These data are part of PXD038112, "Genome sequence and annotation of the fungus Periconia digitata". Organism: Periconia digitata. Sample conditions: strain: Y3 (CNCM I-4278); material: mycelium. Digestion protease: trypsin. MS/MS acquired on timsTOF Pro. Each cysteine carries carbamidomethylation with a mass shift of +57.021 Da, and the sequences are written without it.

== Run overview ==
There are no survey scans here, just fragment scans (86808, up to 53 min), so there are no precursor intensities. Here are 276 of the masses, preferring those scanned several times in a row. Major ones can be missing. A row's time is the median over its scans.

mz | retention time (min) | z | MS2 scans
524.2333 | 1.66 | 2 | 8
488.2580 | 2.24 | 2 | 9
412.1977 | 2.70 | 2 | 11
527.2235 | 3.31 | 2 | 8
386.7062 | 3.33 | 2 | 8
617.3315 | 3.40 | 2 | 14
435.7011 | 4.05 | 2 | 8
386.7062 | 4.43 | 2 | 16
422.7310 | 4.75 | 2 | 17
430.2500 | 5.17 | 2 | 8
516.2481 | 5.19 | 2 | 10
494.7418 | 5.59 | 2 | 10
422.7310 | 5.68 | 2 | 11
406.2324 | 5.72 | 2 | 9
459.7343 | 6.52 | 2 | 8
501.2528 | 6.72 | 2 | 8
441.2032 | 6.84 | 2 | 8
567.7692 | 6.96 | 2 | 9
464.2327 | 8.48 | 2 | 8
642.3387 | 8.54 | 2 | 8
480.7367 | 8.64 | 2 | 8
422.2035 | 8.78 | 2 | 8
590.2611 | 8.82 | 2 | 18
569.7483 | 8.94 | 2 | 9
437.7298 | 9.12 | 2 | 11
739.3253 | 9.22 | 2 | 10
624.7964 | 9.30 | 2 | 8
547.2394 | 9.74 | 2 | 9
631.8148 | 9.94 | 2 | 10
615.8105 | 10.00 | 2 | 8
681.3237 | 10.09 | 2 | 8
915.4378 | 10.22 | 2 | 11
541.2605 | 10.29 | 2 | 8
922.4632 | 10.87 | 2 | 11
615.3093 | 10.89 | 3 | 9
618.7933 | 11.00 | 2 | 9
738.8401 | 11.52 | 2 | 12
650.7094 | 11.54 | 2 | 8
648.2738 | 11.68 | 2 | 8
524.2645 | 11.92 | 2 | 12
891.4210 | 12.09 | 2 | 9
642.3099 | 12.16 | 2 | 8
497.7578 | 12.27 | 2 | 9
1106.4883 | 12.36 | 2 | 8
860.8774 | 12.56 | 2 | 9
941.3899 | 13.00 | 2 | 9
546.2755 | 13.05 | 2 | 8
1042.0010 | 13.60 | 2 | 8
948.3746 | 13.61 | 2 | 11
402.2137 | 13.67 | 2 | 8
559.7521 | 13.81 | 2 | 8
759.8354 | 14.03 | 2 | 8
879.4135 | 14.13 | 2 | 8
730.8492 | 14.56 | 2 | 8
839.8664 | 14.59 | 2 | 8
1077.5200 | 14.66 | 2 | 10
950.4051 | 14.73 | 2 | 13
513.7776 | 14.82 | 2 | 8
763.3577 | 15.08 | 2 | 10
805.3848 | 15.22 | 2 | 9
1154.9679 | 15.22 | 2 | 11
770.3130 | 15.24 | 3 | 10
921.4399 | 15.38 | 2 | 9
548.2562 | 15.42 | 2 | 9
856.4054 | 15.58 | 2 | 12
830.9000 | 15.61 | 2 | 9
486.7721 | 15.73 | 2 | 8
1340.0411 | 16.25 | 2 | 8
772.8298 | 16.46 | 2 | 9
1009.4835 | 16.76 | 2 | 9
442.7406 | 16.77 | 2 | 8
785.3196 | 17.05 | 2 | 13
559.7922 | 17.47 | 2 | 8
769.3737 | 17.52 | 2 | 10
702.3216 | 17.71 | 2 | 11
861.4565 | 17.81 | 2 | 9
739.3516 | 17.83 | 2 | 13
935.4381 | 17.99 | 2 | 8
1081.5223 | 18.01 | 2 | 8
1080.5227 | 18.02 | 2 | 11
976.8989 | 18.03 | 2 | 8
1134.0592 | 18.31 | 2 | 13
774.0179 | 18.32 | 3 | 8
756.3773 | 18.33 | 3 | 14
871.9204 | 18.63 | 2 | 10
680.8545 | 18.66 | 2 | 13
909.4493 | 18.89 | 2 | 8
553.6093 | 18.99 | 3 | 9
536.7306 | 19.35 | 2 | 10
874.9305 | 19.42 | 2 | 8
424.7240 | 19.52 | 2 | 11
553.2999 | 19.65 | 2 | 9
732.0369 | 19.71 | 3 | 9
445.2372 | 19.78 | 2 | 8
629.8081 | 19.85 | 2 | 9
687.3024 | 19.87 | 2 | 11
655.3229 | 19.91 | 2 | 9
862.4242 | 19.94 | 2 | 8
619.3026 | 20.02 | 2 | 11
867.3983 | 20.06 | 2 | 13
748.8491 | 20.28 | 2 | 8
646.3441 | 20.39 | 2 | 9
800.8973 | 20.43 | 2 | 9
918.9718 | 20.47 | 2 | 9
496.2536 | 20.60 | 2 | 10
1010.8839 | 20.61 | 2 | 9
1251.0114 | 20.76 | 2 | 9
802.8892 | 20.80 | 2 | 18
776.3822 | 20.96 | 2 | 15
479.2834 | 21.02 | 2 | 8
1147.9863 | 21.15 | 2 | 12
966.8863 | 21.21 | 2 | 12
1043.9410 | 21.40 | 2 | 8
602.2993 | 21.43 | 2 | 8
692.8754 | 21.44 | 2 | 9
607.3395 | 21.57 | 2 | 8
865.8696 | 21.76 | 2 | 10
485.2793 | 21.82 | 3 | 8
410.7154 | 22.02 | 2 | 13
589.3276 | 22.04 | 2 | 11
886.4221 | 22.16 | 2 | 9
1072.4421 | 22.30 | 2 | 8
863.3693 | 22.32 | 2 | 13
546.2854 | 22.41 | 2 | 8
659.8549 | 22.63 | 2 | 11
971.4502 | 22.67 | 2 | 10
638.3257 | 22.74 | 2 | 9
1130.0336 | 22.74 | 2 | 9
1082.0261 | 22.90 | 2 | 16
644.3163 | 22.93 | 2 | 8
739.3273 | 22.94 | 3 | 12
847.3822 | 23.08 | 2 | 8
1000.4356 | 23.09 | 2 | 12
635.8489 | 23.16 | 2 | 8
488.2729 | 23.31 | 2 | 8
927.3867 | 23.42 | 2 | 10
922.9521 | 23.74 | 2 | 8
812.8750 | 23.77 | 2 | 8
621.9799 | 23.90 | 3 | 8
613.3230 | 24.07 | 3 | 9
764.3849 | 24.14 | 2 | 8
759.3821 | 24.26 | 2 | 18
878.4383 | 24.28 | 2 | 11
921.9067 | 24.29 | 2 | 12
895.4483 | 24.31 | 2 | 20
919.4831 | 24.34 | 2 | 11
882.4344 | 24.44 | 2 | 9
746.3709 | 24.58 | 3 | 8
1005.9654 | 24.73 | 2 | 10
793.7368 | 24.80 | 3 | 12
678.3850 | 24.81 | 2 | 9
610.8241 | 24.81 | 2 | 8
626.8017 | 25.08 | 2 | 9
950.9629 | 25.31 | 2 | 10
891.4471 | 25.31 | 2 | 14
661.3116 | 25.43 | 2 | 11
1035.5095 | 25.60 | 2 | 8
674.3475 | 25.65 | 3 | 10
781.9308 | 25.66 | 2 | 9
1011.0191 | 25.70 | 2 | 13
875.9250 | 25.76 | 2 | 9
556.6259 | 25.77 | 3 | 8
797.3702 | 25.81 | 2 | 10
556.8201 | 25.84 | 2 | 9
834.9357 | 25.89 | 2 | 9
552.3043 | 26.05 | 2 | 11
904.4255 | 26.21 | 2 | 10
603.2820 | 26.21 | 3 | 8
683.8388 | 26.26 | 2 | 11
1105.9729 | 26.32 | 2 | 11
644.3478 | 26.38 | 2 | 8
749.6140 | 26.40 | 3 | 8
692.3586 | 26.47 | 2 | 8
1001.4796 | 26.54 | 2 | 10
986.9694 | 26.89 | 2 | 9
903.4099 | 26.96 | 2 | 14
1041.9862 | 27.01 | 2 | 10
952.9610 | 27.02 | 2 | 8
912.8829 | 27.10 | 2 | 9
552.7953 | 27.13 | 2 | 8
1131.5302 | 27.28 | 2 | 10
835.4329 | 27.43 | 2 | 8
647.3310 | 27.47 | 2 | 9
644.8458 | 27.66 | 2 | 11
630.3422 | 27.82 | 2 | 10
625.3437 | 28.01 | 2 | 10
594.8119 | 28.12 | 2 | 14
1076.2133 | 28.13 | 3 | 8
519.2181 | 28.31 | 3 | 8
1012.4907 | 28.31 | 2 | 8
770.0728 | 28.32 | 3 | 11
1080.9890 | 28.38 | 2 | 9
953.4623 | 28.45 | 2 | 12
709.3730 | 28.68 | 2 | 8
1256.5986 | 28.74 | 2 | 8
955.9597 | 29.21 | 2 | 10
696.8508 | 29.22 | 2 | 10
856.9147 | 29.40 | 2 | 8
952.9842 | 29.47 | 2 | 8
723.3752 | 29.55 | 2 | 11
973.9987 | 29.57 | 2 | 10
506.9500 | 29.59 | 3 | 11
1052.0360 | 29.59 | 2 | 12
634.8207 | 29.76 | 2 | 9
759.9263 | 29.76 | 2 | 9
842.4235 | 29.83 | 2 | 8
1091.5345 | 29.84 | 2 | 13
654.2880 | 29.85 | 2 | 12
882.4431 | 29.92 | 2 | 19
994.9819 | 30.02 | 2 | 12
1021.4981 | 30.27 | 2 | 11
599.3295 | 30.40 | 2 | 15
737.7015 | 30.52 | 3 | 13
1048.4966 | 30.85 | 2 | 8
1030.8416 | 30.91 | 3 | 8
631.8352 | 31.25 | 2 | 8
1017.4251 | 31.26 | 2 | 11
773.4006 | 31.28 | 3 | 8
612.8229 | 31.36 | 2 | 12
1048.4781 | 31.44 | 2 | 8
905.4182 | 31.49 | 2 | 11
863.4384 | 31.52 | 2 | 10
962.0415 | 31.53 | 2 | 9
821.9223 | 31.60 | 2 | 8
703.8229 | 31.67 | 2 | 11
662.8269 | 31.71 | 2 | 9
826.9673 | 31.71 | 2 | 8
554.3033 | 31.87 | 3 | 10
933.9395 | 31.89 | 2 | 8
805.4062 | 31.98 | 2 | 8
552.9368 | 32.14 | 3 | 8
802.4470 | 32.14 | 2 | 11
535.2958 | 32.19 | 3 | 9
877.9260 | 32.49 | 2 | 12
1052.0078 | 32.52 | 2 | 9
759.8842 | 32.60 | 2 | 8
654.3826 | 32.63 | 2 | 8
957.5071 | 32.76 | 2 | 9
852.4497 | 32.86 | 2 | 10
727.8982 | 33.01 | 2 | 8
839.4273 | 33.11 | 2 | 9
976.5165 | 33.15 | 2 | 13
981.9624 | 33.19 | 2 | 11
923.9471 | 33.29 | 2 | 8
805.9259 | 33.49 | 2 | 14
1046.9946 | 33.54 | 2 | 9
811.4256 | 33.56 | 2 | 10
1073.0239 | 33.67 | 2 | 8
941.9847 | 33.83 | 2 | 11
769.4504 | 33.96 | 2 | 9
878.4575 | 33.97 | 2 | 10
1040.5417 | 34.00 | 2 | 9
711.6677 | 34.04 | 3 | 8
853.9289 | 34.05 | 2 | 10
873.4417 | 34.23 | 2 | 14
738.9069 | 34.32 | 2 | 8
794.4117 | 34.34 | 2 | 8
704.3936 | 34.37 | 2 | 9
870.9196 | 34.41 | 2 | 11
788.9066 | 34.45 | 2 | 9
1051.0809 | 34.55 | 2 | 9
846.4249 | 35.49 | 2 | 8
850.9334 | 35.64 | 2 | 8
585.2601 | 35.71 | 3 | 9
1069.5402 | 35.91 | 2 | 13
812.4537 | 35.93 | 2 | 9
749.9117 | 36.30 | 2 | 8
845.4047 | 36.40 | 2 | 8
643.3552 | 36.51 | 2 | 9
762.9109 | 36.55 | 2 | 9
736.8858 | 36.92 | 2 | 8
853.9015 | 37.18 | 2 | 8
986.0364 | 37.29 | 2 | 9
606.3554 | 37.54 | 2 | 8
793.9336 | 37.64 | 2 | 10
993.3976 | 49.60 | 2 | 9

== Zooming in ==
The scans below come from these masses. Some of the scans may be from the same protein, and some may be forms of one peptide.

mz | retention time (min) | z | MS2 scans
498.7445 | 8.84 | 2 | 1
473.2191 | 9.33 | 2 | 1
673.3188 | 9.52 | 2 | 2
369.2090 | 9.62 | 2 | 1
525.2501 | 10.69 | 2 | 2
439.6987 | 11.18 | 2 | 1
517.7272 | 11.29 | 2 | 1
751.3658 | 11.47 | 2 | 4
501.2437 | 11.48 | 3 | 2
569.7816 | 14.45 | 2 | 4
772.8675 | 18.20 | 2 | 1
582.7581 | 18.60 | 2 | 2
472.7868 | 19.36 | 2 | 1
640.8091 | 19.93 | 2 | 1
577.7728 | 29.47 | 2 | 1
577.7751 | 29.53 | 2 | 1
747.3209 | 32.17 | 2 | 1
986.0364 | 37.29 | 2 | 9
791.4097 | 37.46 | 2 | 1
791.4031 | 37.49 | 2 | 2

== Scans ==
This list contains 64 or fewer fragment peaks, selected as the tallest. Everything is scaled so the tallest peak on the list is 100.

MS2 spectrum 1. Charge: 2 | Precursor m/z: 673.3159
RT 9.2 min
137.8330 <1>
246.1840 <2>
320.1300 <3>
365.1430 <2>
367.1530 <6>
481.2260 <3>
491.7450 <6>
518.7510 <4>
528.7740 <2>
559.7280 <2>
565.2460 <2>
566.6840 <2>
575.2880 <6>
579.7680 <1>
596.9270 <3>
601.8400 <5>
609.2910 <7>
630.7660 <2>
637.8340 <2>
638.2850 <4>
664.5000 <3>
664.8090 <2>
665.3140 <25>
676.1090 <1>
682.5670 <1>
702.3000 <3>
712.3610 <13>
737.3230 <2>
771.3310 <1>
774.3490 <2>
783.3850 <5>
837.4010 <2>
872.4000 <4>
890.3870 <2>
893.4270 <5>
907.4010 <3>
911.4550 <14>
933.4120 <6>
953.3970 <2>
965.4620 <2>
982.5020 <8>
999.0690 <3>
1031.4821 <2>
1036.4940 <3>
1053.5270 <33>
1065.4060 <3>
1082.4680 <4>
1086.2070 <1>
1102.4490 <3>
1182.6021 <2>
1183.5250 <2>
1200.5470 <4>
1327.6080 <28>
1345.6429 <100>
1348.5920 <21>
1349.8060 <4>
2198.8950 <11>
Ions assigned: 246.1840 [y2], 712.3610 [y6], 783.3850 [y7], 911.4550 [y8], 982.5020 [y9], 491.7450 [y9^2+], 1053.5270 [y10], 771.3310 [b7], 965.4620 [y9-17], 1036.4940 [y10-17], 518.7510 [y10-17^2+], 953.3970 [b9-18], 1082.4680 [b10-18], 664.8090 [p-17^2+]
Match: EYAAQAHEAEVK
Confidence in the match: confident

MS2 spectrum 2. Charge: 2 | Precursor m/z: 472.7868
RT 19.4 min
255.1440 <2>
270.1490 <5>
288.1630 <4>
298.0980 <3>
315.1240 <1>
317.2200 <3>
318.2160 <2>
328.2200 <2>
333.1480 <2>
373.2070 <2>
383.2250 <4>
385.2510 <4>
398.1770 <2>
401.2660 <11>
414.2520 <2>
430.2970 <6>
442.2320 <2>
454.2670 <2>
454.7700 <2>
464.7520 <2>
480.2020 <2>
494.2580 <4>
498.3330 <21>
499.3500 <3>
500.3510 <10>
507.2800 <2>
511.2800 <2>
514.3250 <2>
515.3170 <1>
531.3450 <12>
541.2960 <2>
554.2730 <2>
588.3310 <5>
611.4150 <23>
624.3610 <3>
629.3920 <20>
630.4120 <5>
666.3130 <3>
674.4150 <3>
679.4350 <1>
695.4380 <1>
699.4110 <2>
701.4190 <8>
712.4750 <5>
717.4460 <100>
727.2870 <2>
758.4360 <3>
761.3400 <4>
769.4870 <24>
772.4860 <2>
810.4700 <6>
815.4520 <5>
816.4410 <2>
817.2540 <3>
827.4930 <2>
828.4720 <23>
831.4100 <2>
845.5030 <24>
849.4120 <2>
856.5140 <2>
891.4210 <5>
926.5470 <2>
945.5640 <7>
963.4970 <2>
Ions assigned: 317.2200 [y3], 430.2970 [y4], 531.3450 [y5], 630.4120 [y6], 717.4460 [y7], 845.5030 [y8], 514.3250 [y5-17], 827.4930 [y8-18], 828.4720 [y8-17], 414.2520 [y8-18^2+], 328.2200 [internal TIL]
Match: VQSVTILGK
Confidence in the match: confident
Likely interfering peptide: SSGTIIIPR (2+, m/z 472.28): 385.2510 [y3], 498.3330 [y4], 611.4150 [y5], 769.4870 [y7], 856.5140 [y8]

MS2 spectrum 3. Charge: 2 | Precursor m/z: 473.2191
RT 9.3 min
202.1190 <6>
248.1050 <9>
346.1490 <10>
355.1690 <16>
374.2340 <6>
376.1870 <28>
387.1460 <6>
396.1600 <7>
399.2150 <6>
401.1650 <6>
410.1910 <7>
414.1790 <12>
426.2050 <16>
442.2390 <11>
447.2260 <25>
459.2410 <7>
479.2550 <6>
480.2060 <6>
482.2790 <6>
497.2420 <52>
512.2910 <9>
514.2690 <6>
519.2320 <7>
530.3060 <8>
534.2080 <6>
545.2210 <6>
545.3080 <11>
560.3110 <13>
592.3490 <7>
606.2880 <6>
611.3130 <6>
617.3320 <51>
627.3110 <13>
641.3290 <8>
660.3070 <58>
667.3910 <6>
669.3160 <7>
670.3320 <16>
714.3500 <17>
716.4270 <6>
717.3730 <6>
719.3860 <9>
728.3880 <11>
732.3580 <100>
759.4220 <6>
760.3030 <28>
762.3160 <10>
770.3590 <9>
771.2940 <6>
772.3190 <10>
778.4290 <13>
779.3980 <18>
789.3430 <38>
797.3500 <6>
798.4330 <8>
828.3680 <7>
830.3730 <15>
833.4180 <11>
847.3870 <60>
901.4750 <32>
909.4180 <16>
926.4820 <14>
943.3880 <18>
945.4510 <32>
Ions assigned: 355.1690 [y3], 426.2050 [y4], 497.2420 [y5], 660.3070 [y6], 789.3430 [y7], 772.3190 [y7-17]
Match: GVEYAAQAH
Confidence in the match: confident

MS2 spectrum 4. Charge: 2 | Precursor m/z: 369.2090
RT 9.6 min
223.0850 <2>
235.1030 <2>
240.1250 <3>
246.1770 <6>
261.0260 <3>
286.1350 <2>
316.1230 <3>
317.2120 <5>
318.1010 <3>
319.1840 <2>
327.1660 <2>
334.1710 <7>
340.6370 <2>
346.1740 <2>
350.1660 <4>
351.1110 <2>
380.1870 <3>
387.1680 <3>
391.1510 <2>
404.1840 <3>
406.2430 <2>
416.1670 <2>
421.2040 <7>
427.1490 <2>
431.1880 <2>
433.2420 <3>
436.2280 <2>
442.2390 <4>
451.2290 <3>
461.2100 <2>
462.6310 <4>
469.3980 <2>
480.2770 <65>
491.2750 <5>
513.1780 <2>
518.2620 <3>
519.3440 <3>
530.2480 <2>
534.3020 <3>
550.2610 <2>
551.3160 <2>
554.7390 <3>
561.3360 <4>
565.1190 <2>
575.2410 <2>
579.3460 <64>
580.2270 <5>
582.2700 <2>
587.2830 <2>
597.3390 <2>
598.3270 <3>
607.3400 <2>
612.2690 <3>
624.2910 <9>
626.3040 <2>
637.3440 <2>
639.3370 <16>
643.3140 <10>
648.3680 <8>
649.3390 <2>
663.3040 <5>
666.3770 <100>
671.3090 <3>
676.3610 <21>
Ions assigned: 246.1770 [y2], 317.2120 [y3], 480.2770 [y4], 579.3460 [y5], 666.3770 [y6], 421.2040 [b4], 648.3680 [y6-18], 649.3390 [y6-17], 334.1710 [internal VYA], 350.1660 [internal SVY], 433.2420 [internal VYAV]
Match: ASVYAVK
Confidence in the match: confident

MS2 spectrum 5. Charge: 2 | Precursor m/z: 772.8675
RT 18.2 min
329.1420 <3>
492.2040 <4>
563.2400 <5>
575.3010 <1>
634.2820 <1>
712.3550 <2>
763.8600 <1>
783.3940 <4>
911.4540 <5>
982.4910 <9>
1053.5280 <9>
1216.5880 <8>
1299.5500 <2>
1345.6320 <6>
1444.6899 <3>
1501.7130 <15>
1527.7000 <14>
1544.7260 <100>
Against scan 1, the neutral mass is about 199.10 Da heavier. The peaks in common include scan 1's y6, y7, y8, y9 and y10.
Ions assigned: 575.3010 [y5], 712.3550 [y6], 783.3940 [y7], 911.4540 [y8], 982.4910 [y9], 1053.5280 [y10], 1216.5880 [y11], 1345.6320 [y12], 1444.6899 [y13], 329.1420 [b3], 492.2040 [b4], 563.2400 [b5], 634.2820 [b6], 1299.5500 [b12], 763.8600 [p-18^2+], 1544.7260 [p]
Match: [Carbamyl]-GVEYAAQAHEAEVK
Confidence in the match: probable

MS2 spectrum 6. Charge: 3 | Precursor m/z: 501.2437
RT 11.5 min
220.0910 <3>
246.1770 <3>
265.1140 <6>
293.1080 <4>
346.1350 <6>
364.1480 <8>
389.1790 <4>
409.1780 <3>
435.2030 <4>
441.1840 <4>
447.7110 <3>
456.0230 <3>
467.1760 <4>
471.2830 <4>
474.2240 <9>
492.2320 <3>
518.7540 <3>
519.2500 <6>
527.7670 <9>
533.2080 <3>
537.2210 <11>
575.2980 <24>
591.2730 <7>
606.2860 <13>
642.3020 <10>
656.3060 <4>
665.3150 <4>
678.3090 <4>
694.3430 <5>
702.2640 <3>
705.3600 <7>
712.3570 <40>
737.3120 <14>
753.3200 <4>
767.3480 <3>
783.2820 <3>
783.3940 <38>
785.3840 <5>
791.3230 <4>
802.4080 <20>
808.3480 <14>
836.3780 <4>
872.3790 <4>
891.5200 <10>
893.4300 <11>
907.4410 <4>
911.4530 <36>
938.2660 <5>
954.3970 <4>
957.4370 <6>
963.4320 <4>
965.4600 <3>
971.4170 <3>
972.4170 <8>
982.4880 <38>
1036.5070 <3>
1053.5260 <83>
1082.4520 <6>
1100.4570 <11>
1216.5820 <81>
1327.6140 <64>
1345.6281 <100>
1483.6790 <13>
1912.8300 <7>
Relative to scan 5, the neutral mass is about 43.01 Da lighter. Shared peaks include that scan's y5, y6, y7, y8, y9, y10, y11 and y12. Moved by the same mass: that scan's b6 to 591.2730.
Ions assigned: 246.1770 [y2], 575.2980 [y5], 712.3570 [y6], 783.3940 [y7], 911.4530 [y8], 982.4880 [y9], 1053.5260 [y10], 1216.5820 [y11], 1345.6281 [y12], 591.2730 [b6], 678.3090 [b13^2+], 694.3430 [y6-18], 447.7110 [y8-17^2+], 965.4600 [y9-17], 1036.5070 [y10-17], 518.7540 [y10-17^2+], 1327.6140 [y12-18], 346.1350 [internal EYA-18], 364.1480 [internal EYA], 409.1780 [internal AHEA]
Match: GVEYAAQAHEAEVK
Confidence in the match: confident

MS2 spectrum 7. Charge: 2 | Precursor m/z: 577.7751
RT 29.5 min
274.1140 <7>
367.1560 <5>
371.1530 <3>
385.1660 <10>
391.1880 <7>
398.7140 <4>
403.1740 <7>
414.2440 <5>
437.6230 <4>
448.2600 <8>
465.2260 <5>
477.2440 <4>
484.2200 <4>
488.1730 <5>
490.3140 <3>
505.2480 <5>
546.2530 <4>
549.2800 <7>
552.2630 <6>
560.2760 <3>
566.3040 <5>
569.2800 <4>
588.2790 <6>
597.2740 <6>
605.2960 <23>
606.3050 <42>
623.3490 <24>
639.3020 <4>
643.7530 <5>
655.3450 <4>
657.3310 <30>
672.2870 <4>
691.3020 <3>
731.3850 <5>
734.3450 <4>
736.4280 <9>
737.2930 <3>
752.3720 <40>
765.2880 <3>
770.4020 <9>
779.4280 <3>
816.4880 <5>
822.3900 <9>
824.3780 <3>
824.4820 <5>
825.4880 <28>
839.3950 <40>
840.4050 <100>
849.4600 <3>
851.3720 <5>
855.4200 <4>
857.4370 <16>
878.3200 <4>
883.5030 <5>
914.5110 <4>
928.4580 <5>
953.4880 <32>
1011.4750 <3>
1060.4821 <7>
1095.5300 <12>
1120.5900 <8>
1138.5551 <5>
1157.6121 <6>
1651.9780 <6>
Ions assigned: 605.2960 [y5], 752.3720 [y6], 839.3950 [y7], 588.2790 [y5-17], 822.3900 [y7-17], 385.1660 [b4-18]
Match: DSLSFGTWNK
Confidence in the match: probable

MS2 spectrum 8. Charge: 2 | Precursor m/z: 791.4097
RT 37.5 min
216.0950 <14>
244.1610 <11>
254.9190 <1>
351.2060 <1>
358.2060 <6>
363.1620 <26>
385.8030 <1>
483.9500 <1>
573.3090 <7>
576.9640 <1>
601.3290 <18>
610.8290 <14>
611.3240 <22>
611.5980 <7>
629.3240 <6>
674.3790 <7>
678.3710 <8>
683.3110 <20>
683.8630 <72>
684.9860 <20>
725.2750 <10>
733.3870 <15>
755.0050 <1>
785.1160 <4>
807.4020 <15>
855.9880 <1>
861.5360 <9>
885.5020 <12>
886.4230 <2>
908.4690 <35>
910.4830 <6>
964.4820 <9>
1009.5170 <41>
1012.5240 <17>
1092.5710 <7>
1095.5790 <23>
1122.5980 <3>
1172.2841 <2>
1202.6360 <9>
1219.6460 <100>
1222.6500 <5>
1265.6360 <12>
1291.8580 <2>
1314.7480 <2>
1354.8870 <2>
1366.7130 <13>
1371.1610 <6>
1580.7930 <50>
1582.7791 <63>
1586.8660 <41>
Ions assigned: 678.3710 [y6], 908.4690 [y8], 1009.5170 [y9], 1122.5980 [y10], 1219.6460 [y11], 1366.7130 [y12], 683.8630 [y12^2+], 216.0950 [b2], 363.1620 [b3], 573.3090 [b5], 1202.6360 [y11-17], 601.3290 [y11-18^2+], 886.4230 [b8-18]
Match: SQFPLTTEVFDGLK
Confidence in the match: probable

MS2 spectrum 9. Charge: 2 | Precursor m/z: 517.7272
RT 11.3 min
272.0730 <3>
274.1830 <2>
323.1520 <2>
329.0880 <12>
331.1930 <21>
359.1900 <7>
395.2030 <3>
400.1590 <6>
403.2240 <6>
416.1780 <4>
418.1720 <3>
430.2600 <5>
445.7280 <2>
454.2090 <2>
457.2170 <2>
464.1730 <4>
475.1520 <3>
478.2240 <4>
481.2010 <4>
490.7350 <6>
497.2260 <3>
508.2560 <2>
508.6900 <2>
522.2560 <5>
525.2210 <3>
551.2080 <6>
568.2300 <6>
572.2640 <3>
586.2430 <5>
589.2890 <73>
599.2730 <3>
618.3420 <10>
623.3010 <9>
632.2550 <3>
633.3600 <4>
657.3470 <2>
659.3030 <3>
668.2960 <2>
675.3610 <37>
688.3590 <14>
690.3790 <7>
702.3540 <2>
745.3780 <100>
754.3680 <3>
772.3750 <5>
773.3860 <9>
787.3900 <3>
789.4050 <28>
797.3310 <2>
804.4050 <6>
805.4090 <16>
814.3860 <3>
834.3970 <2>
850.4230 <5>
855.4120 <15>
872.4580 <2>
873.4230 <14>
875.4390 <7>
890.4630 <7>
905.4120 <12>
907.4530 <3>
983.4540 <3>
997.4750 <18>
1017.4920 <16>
Ions assigned: 274.1830 [y2], 403.2240 [y3], 589.2890 [y5], 688.3590 [y6], 745.3780 [y7], 905.4120 [y8], 572.2640 [y5-17], 272.0730 [b2-18], 329.0880 [b3-18]
Match: ECGVADEVR
Confidence in the match: confident

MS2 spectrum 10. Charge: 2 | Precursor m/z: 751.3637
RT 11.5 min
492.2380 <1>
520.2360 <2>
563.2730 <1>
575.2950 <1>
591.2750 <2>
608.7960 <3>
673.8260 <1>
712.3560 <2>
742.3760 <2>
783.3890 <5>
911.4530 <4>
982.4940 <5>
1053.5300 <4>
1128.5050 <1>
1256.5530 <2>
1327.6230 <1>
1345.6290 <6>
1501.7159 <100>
The same neutral mass as scan 6, in a different charge state and at about the same time. Shared peaks include scan 6's b6, y5, y6, y7, y8, y9, y10 and y12.
Ions assigned: 575.2950 [y5], 712.3560 [y6], 783.3890 [y7], 911.4530 [y8], 982.4940 [y9], 1053.5300 [y10], 608.7960 [y11^2+], 1345.6290 [y12], 520.2360 [b5], 591.2750 [b6], 1256.5530 [b12], 1327.6230 [y12-18], 492.2380 [a5], 1501.7159 [p]
Match: GVEYAAQAHEAEVK
Confidence in the match: confident

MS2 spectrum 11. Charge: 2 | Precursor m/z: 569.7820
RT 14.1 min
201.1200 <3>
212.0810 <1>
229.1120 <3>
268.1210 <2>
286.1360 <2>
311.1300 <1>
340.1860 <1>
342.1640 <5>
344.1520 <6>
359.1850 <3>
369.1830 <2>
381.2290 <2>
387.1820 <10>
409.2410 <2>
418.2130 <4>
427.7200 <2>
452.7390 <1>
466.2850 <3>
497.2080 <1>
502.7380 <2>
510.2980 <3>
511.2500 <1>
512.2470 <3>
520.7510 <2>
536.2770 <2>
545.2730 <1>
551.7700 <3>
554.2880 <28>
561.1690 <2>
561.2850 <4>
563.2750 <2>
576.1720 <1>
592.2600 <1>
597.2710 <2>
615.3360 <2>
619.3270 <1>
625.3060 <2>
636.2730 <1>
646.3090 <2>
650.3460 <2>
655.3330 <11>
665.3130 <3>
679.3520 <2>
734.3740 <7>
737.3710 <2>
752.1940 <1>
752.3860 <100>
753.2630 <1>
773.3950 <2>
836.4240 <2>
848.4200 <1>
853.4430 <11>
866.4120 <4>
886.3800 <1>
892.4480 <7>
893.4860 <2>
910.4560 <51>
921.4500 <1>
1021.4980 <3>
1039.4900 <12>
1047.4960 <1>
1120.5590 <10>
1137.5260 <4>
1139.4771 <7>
Ions assigned: 344.1520 [y3], 554.2880 [y5], 655.3330 [y6], 752.3860 [y7], 910.4560 [y9], 1039.4900 [y10], 229.1120 [b2], 286.1360 [b3], 387.1820 [b4], 536.2770 [y5-18], 734.3740 [y7-18], 418.2130 [y8-18^2+], 892.4480 [y9-18], 511.2500 [y10-18^2+], 201.1200 [a2], 359.1850 [a4], 409.2410 [internal PTPI]
Match: VEGTPTPITSH
Confidence in the match: confident

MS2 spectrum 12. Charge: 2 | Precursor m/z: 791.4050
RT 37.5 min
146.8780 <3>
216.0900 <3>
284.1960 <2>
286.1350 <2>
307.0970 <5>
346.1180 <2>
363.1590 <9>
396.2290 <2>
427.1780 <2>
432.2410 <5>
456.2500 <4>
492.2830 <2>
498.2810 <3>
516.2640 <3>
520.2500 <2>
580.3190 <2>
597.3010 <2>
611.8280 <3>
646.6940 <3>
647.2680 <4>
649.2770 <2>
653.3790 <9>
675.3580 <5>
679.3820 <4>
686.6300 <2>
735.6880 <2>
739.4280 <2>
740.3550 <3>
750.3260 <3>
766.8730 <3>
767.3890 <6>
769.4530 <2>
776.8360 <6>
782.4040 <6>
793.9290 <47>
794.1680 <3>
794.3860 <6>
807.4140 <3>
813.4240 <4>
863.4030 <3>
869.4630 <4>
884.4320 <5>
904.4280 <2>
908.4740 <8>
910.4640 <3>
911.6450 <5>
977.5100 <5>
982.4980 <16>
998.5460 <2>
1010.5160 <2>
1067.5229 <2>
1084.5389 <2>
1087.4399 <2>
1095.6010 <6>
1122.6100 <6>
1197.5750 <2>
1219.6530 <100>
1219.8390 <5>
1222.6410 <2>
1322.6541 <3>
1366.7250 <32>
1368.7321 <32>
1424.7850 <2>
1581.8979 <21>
The same precursor as scan 8 and at about the same time. The peaks in common include that scan's y8, y10, y11 and y12.
Ions assigned: 432.2410 [y4], 807.4140 [y7], 908.4740 [y8], 1122.6100 [y10], 1219.6530 [y11], 1366.7250 [y12], 904.4280 [b8], 675.3580 [y12-17^2+], 782.4040 [p-18^2+]
Match: SQFPLTTEVFDGLK
Confidence in the match: confident

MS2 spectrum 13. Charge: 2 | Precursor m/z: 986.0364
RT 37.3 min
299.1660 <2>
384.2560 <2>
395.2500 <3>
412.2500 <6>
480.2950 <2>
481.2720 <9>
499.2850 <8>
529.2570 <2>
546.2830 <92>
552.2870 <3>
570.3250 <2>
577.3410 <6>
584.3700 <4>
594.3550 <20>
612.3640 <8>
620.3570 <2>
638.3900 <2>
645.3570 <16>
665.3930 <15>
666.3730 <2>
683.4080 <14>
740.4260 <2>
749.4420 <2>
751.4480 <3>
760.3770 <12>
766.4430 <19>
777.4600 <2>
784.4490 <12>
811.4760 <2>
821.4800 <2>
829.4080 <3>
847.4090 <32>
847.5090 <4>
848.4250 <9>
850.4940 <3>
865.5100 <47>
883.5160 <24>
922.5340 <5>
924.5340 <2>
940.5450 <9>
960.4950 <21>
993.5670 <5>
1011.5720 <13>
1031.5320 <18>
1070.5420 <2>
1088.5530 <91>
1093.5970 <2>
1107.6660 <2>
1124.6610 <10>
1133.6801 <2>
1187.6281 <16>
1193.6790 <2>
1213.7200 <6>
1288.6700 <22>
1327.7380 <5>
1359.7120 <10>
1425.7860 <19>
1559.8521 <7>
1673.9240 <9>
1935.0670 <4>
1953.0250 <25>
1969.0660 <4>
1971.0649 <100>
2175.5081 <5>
Ions assigned: 546.2830 [y5], 645.3570 [y6], 760.3770 [y7], 847.4090 [y8], 960.4950 [y9], 1031.5320 [y10], 1088.5530 [y11], 1187.6281 [y12], 1288.6700 [y13], 1359.7120 [y14], 1559.8521 [y16], 299.1660 [b3], 412.2500 [b4], 499.2850 [b5], 612.3640 [b6], 683.4080 [b7], 784.4490 [b8], 883.5160 [b9], 940.5450 [b10], 1011.5720 [b11], 1124.6610 [b12], 1425.7860 [b15], 529.2570 [y5-17], 829.4080 [y8-18], 1070.5420 [y11-18], 481.2720 [b5-18], 594.3550 [b6-18], 665.3930 [b7-18], 666.3730 [b7-17], 766.4430 [b8-18], 865.5100 [b9-18], 922.5340 [b10-18], 993.5670 [b11-18], 1193.6790 [b13-18], 384.2560 [a4], 584.3700 [a6], 1971.0649 [p]
Match: ANLISIATVGALSDVPSNTK
Confidence in the match: confident

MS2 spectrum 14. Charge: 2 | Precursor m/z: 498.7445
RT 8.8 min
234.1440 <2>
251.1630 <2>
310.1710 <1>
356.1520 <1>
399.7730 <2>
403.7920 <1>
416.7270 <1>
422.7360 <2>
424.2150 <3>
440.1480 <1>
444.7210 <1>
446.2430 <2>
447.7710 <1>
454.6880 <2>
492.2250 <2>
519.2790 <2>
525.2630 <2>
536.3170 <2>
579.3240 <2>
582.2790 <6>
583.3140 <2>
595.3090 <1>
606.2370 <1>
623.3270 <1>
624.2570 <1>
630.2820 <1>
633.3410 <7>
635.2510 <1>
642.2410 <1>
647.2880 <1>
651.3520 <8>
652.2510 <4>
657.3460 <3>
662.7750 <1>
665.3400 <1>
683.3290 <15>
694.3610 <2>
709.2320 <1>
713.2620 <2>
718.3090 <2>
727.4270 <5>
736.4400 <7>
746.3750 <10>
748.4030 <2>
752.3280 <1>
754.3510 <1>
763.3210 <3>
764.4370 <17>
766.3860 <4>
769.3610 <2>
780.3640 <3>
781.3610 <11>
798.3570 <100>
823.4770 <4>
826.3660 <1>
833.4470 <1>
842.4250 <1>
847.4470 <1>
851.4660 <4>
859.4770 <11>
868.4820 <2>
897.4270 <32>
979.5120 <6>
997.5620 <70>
Ions assigned: 310.1710 [y2], 424.2150 [y3], 525.2630 [y4], 582.2790 [y5], 683.3290 [y6], 798.3570 [y7], 897.4270 [y8]
Match: VVDTGTNYK
Confidence in the match: confident

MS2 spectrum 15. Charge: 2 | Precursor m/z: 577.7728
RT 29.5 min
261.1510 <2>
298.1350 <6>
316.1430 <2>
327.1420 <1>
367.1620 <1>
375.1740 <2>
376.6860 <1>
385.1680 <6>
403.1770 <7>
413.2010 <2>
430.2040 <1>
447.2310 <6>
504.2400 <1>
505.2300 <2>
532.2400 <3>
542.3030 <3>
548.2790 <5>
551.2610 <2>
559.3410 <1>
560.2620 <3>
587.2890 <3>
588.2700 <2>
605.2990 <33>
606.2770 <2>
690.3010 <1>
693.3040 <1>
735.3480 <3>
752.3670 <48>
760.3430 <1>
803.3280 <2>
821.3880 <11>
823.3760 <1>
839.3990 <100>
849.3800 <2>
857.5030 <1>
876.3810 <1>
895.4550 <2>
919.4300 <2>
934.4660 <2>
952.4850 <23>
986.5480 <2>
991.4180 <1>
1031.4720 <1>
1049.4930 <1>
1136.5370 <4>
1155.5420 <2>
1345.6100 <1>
The same precursor as scan 7 and at about the same time. Recurring here: that scan's y5, y6 and y7.
Ions assigned: 261.1510 [y2], 447.2310 [y3], 548.2790 [y4], 605.2990 [y5], 752.3670 [y6], 376.6860 [y6^2+], 839.3990 [y7], 952.4850 [y8], 316.1430 [b3], 403.1770 [b4], 430.2040 [y3-17], 587.2890 [y5-18], 588.2700 [y5-17], 735.3480 [y6-17], 821.3880 [y7-18], 934.4660 [y8-18], 298.1350 [b3-18], 385.1680 [b4-18], 532.2400 [b5-18], 690.3010 [b7-18], 876.3810 [b8-18], 991.4180 [b9-17]
Match: DSLSFGTWNK
Confidence in the match: confident

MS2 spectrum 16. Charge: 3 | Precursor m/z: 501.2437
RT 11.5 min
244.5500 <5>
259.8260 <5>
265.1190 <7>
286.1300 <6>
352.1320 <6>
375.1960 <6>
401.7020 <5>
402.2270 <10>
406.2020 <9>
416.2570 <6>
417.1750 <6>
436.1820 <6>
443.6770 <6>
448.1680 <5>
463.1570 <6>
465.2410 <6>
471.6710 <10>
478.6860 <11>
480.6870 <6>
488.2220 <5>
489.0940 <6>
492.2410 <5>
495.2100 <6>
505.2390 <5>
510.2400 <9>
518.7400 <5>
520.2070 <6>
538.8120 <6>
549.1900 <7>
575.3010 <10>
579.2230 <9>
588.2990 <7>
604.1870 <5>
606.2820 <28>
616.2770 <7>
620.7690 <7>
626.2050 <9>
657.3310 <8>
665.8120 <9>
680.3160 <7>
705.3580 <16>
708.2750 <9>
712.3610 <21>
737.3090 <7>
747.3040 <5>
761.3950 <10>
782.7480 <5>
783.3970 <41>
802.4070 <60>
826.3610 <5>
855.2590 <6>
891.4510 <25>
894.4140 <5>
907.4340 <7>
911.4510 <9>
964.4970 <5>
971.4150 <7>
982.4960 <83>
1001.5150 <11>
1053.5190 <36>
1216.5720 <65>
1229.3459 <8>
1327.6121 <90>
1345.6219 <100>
Same precursor as scan 6 and at about the same time. The peaks in common include that scan's y5, y6, y7, y8, y9, y10, y11 and y12.
Ions assigned: 575.3010 [y5], 712.3610 [y6], 783.3970 [y7], 911.4510 [y8], 982.4960 [y9], 1053.5190 [y10], 1216.5720 [y11], 406.2020 [y11^3+], 1345.6219 [y12], 894.4140 [y8-17], 964.4970 [y9-18], 1327.6121 [y12-18]
Match: GVEYAAQAHEAEVK
Confidence in the match: confident

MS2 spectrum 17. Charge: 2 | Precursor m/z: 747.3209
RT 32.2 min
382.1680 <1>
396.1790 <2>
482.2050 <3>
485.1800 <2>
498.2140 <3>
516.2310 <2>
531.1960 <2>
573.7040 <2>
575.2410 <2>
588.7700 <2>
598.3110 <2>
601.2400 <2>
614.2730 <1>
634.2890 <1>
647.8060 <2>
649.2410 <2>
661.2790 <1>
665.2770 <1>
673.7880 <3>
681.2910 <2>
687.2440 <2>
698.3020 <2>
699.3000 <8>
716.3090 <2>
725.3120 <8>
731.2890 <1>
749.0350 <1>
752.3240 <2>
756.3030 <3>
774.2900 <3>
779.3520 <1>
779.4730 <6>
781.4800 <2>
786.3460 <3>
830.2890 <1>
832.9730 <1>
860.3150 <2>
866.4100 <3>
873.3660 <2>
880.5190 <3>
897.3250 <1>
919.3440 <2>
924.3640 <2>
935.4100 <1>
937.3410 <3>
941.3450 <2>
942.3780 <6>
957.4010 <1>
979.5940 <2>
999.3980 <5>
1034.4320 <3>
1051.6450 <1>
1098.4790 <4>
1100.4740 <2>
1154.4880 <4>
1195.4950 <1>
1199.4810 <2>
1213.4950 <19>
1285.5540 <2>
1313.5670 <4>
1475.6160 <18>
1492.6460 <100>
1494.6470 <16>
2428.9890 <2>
Ions assigned: 396.1790 [y3], 699.3000 [b6], 942.3780 [b9], 999.3980 [b10], 1098.4790 [b11], 1213.4950 [b12], 1199.4810 [y12-18], 681.2910 [b6-18], 924.3640 [b9-18], 1195.4950 [b12-18]
Match: YLYSGDGGEGVDVY
Confidence in the match: probable

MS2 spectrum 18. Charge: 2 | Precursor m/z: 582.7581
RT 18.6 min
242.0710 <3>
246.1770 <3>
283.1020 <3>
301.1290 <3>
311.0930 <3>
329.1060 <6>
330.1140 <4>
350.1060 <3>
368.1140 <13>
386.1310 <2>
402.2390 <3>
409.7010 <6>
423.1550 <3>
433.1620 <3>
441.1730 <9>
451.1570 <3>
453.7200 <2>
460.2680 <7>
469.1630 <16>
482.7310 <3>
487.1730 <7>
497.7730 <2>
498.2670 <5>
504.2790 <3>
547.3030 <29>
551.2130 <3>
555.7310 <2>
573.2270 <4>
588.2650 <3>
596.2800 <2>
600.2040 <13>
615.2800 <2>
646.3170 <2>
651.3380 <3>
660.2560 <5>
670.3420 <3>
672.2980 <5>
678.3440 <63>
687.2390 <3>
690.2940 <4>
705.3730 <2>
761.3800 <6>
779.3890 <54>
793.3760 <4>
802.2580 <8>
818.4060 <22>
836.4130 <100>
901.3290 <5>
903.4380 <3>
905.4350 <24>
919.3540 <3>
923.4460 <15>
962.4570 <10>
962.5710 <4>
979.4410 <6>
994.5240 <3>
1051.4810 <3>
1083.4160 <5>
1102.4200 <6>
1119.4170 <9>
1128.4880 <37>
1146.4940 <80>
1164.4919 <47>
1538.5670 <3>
Ions assigned: 246.1770 [y2], 460.2680 [y4], 547.3030 [y5], 678.3440 [y6], 779.3890 [y7], 836.4130 [y8], 923.4460 [y9], 242.0710 [b3], 329.1060 [b4], 386.1310 [b5], 487.1730 [b6], 919.3540 [b10], 761.3800 [y7-18], 818.4060 [y8-18], 409.7010 [y8-18^2+], 905.4350 [y9-18], 453.7200 [y9-17^2+], 962.4570 [y10-18], 311.0930 [b4-18], 368.1140 [b5-18], 469.1630 [b6-18], 600.2040 [b7-18], 687.2390 [b8-18], 802.2580 [b9-18], 901.3290 [b10-18]
Match: SN[Ammonia-loss]GSGTMSDVVK
Confidence in the match: likely

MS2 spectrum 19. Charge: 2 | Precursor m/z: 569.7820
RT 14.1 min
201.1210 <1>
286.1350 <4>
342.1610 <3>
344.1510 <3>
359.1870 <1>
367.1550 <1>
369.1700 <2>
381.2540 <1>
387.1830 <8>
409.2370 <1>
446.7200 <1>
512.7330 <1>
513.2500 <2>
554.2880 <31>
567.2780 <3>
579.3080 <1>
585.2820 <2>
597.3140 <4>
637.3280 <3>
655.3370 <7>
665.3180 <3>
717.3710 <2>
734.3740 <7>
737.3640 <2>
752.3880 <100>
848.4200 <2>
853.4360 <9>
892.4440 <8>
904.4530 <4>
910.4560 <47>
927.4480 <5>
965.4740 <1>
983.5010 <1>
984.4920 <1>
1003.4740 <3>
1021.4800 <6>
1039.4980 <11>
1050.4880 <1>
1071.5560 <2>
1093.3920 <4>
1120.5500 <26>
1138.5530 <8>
The same precursor as scan 11 and at about the same time. The peaks in common include scan 11's b3, b4, y3, y5, y6, y7, y9 and y10.
Ions assigned: 344.1510 [y3], 554.2880 [y5], 655.3370 [y6], 752.3880 [y7], 853.4360 [y8], 910.4560 [y9], 1039.4980 [y10], 286.1350 [b3], 387.1830 [b4], 585.2820 [b6], 983.5010 [b10], 637.3280 [y6-18], 734.3740 [y7-18], 892.4440 [y9-18], 446.7200 [y9-18^2+], 1021.4800 [y10-18], 369.1700 [b4-18], 567.2780 [b6-18], 201.1210 [a2], 359.1870 [a4]
Match: VEGTPTPITSH
Confidence in the match: confident

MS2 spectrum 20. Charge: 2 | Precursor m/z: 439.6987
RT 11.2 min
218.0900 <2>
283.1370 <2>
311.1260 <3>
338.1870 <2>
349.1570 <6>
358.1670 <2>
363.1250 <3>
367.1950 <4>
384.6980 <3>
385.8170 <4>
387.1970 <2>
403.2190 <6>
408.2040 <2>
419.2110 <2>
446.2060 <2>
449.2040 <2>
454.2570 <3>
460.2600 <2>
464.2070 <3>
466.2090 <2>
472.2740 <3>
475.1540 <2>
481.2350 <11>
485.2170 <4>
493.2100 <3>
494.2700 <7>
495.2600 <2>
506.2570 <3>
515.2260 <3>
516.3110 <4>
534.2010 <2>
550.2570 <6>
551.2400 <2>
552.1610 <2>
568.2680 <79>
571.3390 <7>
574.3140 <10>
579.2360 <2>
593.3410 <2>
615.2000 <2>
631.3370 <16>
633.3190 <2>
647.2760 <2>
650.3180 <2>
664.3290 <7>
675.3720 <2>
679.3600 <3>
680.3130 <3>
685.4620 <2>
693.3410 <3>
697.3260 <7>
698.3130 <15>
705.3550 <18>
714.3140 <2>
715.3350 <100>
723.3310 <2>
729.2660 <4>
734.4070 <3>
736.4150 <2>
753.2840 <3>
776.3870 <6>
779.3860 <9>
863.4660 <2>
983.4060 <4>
Ions assigned: 367.1950 [y3], 481.2350 [y4], 568.2680 [y5], 715.3350 [y6], 358.1670 [y6^2+], 464.2070 [y4-17], 550.2570 [y5-18], 551.2400 [y5-17], 697.3260 [y6-18], 698.3130 [y6-17]
Match: YFSNYGK
Confidence in the match: confident

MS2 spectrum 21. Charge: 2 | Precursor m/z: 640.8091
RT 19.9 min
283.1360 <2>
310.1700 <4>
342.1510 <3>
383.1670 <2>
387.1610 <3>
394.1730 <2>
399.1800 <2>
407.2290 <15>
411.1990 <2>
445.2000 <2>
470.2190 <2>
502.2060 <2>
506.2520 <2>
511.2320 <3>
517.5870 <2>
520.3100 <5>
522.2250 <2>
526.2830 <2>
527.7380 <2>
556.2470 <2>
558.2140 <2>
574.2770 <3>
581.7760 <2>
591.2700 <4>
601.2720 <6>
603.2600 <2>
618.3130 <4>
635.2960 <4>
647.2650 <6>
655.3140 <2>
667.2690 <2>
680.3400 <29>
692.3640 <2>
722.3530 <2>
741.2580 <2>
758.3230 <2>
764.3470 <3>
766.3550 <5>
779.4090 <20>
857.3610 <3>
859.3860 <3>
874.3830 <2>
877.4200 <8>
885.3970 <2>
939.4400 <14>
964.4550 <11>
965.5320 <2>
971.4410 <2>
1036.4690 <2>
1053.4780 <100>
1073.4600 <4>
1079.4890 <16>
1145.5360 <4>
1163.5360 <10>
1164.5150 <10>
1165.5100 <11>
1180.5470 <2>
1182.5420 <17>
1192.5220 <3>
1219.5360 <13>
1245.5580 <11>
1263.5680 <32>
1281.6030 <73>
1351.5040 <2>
Ions assigned: 310.1700 [y2], 407.2290 [y3], 520.3100 [y4], 680.3400 [y5], 779.4090 [y6], 939.4400 [y7], 470.2190 [y7^2+], 1053.4780 [y8], 591.2700 [y9^2+], 502.2060 [b4], 601.2720 [b5], 874.3830 [b7], 971.4410 [b8], 1036.4690 [y8-17], 1164.5150 [y9-17], 857.3610 [b7-17], 1165.5100 [y9-17 isotope]
Match: VQNCVCLPYK
Confidence in the match: confident

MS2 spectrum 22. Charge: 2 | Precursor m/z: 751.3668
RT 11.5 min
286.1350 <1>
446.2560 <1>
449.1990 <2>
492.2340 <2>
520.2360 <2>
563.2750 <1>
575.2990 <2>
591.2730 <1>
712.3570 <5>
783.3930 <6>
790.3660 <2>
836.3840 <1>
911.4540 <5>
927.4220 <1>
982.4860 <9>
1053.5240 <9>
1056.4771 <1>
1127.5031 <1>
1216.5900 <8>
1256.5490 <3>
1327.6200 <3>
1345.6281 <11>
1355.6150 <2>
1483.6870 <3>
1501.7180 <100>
Same precursor as scan 10 and at about the same time. Recurring here: scan 10's b12, y5, y6, y7, y8, y9, y10 and y12.
Ions assigned: 446.2560 [y4], 575.2990 [y5], 712.3570 [y6], 783.3930 [y7], 911.4540 [y8], 982.4860 [y9], 1053.5240 [y10], 1216.5900 [y11], 1345.6281 [y12], 286.1350 [b3], 449.1990 [b4], 520.2360 [b5], 591.2730 [b6], 790.3660 [b8], 927.4220 [b9], 1127.5031 [b11], 1256.5490 [b12], 1355.6150 [b13], 1327.6200 [y12-18], 563.2750 [a6], 1501.7180 [p]
Match: GVEYAAQAHEAEVK
Confidence in the match: confident

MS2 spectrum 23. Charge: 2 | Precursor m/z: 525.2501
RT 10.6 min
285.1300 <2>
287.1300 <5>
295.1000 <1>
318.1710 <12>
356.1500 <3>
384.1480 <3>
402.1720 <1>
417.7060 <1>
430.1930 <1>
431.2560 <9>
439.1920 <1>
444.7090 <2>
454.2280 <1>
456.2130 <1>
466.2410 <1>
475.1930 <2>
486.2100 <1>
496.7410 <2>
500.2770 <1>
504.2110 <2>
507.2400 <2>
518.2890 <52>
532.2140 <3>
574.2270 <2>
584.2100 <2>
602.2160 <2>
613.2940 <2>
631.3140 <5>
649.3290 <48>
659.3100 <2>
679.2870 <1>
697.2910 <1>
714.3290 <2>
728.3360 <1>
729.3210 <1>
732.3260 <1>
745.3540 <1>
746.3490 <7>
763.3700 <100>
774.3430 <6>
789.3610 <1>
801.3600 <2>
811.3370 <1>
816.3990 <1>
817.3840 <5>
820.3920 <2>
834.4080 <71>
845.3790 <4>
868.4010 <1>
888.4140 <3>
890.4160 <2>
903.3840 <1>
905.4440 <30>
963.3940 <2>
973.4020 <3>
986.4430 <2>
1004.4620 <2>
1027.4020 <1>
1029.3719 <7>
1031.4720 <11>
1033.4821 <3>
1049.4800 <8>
Ions assigned: 318.1710 [y4], 431.2560 [y5], 518.2890 [y6], 649.3290 [y7], 763.3700 [y8], 834.4080 [y9], 417.7060 [y9^2+], 905.4440 [y10], 496.7410 [y11^2+], 287.1300 [b4], 532.2140 [b6], 732.3260 [b8], 903.3840 [b11], 500.2770 [y6-18], 631.3140 [y7-18], 745.3540 [y8-18], 746.3490 [y8-17], 816.3990 [y9-18], 817.3840 [y9-17], 888.4140 [y10-17], 444.7090 [y10-17^2+], 384.1480 [b5-17], 602.2160 [b7-17]
Match: GSAANMSLGGGK
Confidence in the match: confident

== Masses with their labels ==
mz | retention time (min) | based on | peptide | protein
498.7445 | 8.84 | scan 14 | VVDTGTNYK | Uncharacterized protein (A0A9W4XM44)
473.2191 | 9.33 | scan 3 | GVEYAAQAH | Uncharacterized protein (A0A9W4XM44)
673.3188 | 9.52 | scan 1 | EYAAQAHEAEVK | Uncharacterized protein (A0A9W4XM44)
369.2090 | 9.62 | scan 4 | ASVYAVK | Uncharacterized protein (A0A9W4XM44)
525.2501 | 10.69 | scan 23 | GSAANMSLGGGK | Uncharacterized protein (A0A9W4XM44)
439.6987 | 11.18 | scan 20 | YFSNYGK | Uncharacterized protein (A0A9W4XM44)
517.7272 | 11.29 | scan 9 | ECGVADEVR | Mannose-1-phosphate guanyltransferase (A0A9W4U8L5)
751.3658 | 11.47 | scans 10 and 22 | GVEYAAQAHEAEVK | Uncharacterized protein (A0A9W4XM44)
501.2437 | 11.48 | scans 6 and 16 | GVEYAAQAHEAEVK | Uncharacterized protein (A0A9W4XM44)
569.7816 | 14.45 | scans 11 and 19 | VEGTPTPITSH | Mannose-1-phosphate guanyltransferase (A0A9W4U8L5)
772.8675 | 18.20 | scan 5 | [Carbamyl]-GVEYAAQAHEAEVK | Uncharacterized protein (A0A9W4XM44)
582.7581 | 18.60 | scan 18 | SN[Ammonia-loss]GSGTMSDVVK (uncertain) | Uncharacterized protein (A0A9W4XM44), if the peptide is right
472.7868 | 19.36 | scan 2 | VQSVTILGK | Mannose-1-phosphate guanyltransferase (A0A9W4U8L5)
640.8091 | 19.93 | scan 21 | VQNCVCLPYK | Mannose-1-phosphate guanyltransferase (A0A9W4U8L5)
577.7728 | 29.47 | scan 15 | DSLSFGTWNK | Uncharacterized protein (A0A9W4XM44)
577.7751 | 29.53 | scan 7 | DSLSFGTWNK | Uncharacterized protein (A0A9W4XM44)
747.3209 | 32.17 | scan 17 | YLYSGDGGEGVDVY | Uncharacterized protein (A0A9W4XM44)
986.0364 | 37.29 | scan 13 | ANLISIATVGALSDVPSNTK | Uncharacterized protein (A0A9W4XM44)
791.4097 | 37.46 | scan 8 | SQFPLTTEVFDGLK | Uncharacterized protein (A0A9W4XM44)
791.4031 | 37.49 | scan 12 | SQFPLTTEVFDGLK | Uncharacterized protein (A0A9W4XM44)

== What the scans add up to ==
- Scans 1, 3, 4, 5, 6, 7, 8, 10, 12, 13, 14, 15, 16, 17, 20, 22 and 23: 11 peptides of Uncharacterized protein (PDIGIT_LOCUS3147, A0A9W4XM44). These scans cover residues 82-95, 160-192, 237-243, 259-272, 284-295, 349-355 and 420-439 of its 534 residues. Scan 18 may belong here too.
- Scans 2, 9, 11, 19 and 21: 4 peptides of Mannose-1-phosphate guanyltransferase (PDIGIT_LOCUS3410, A0A9W4U8L5). These scans cover residues 455-465 and 476-503 of its 515 residues.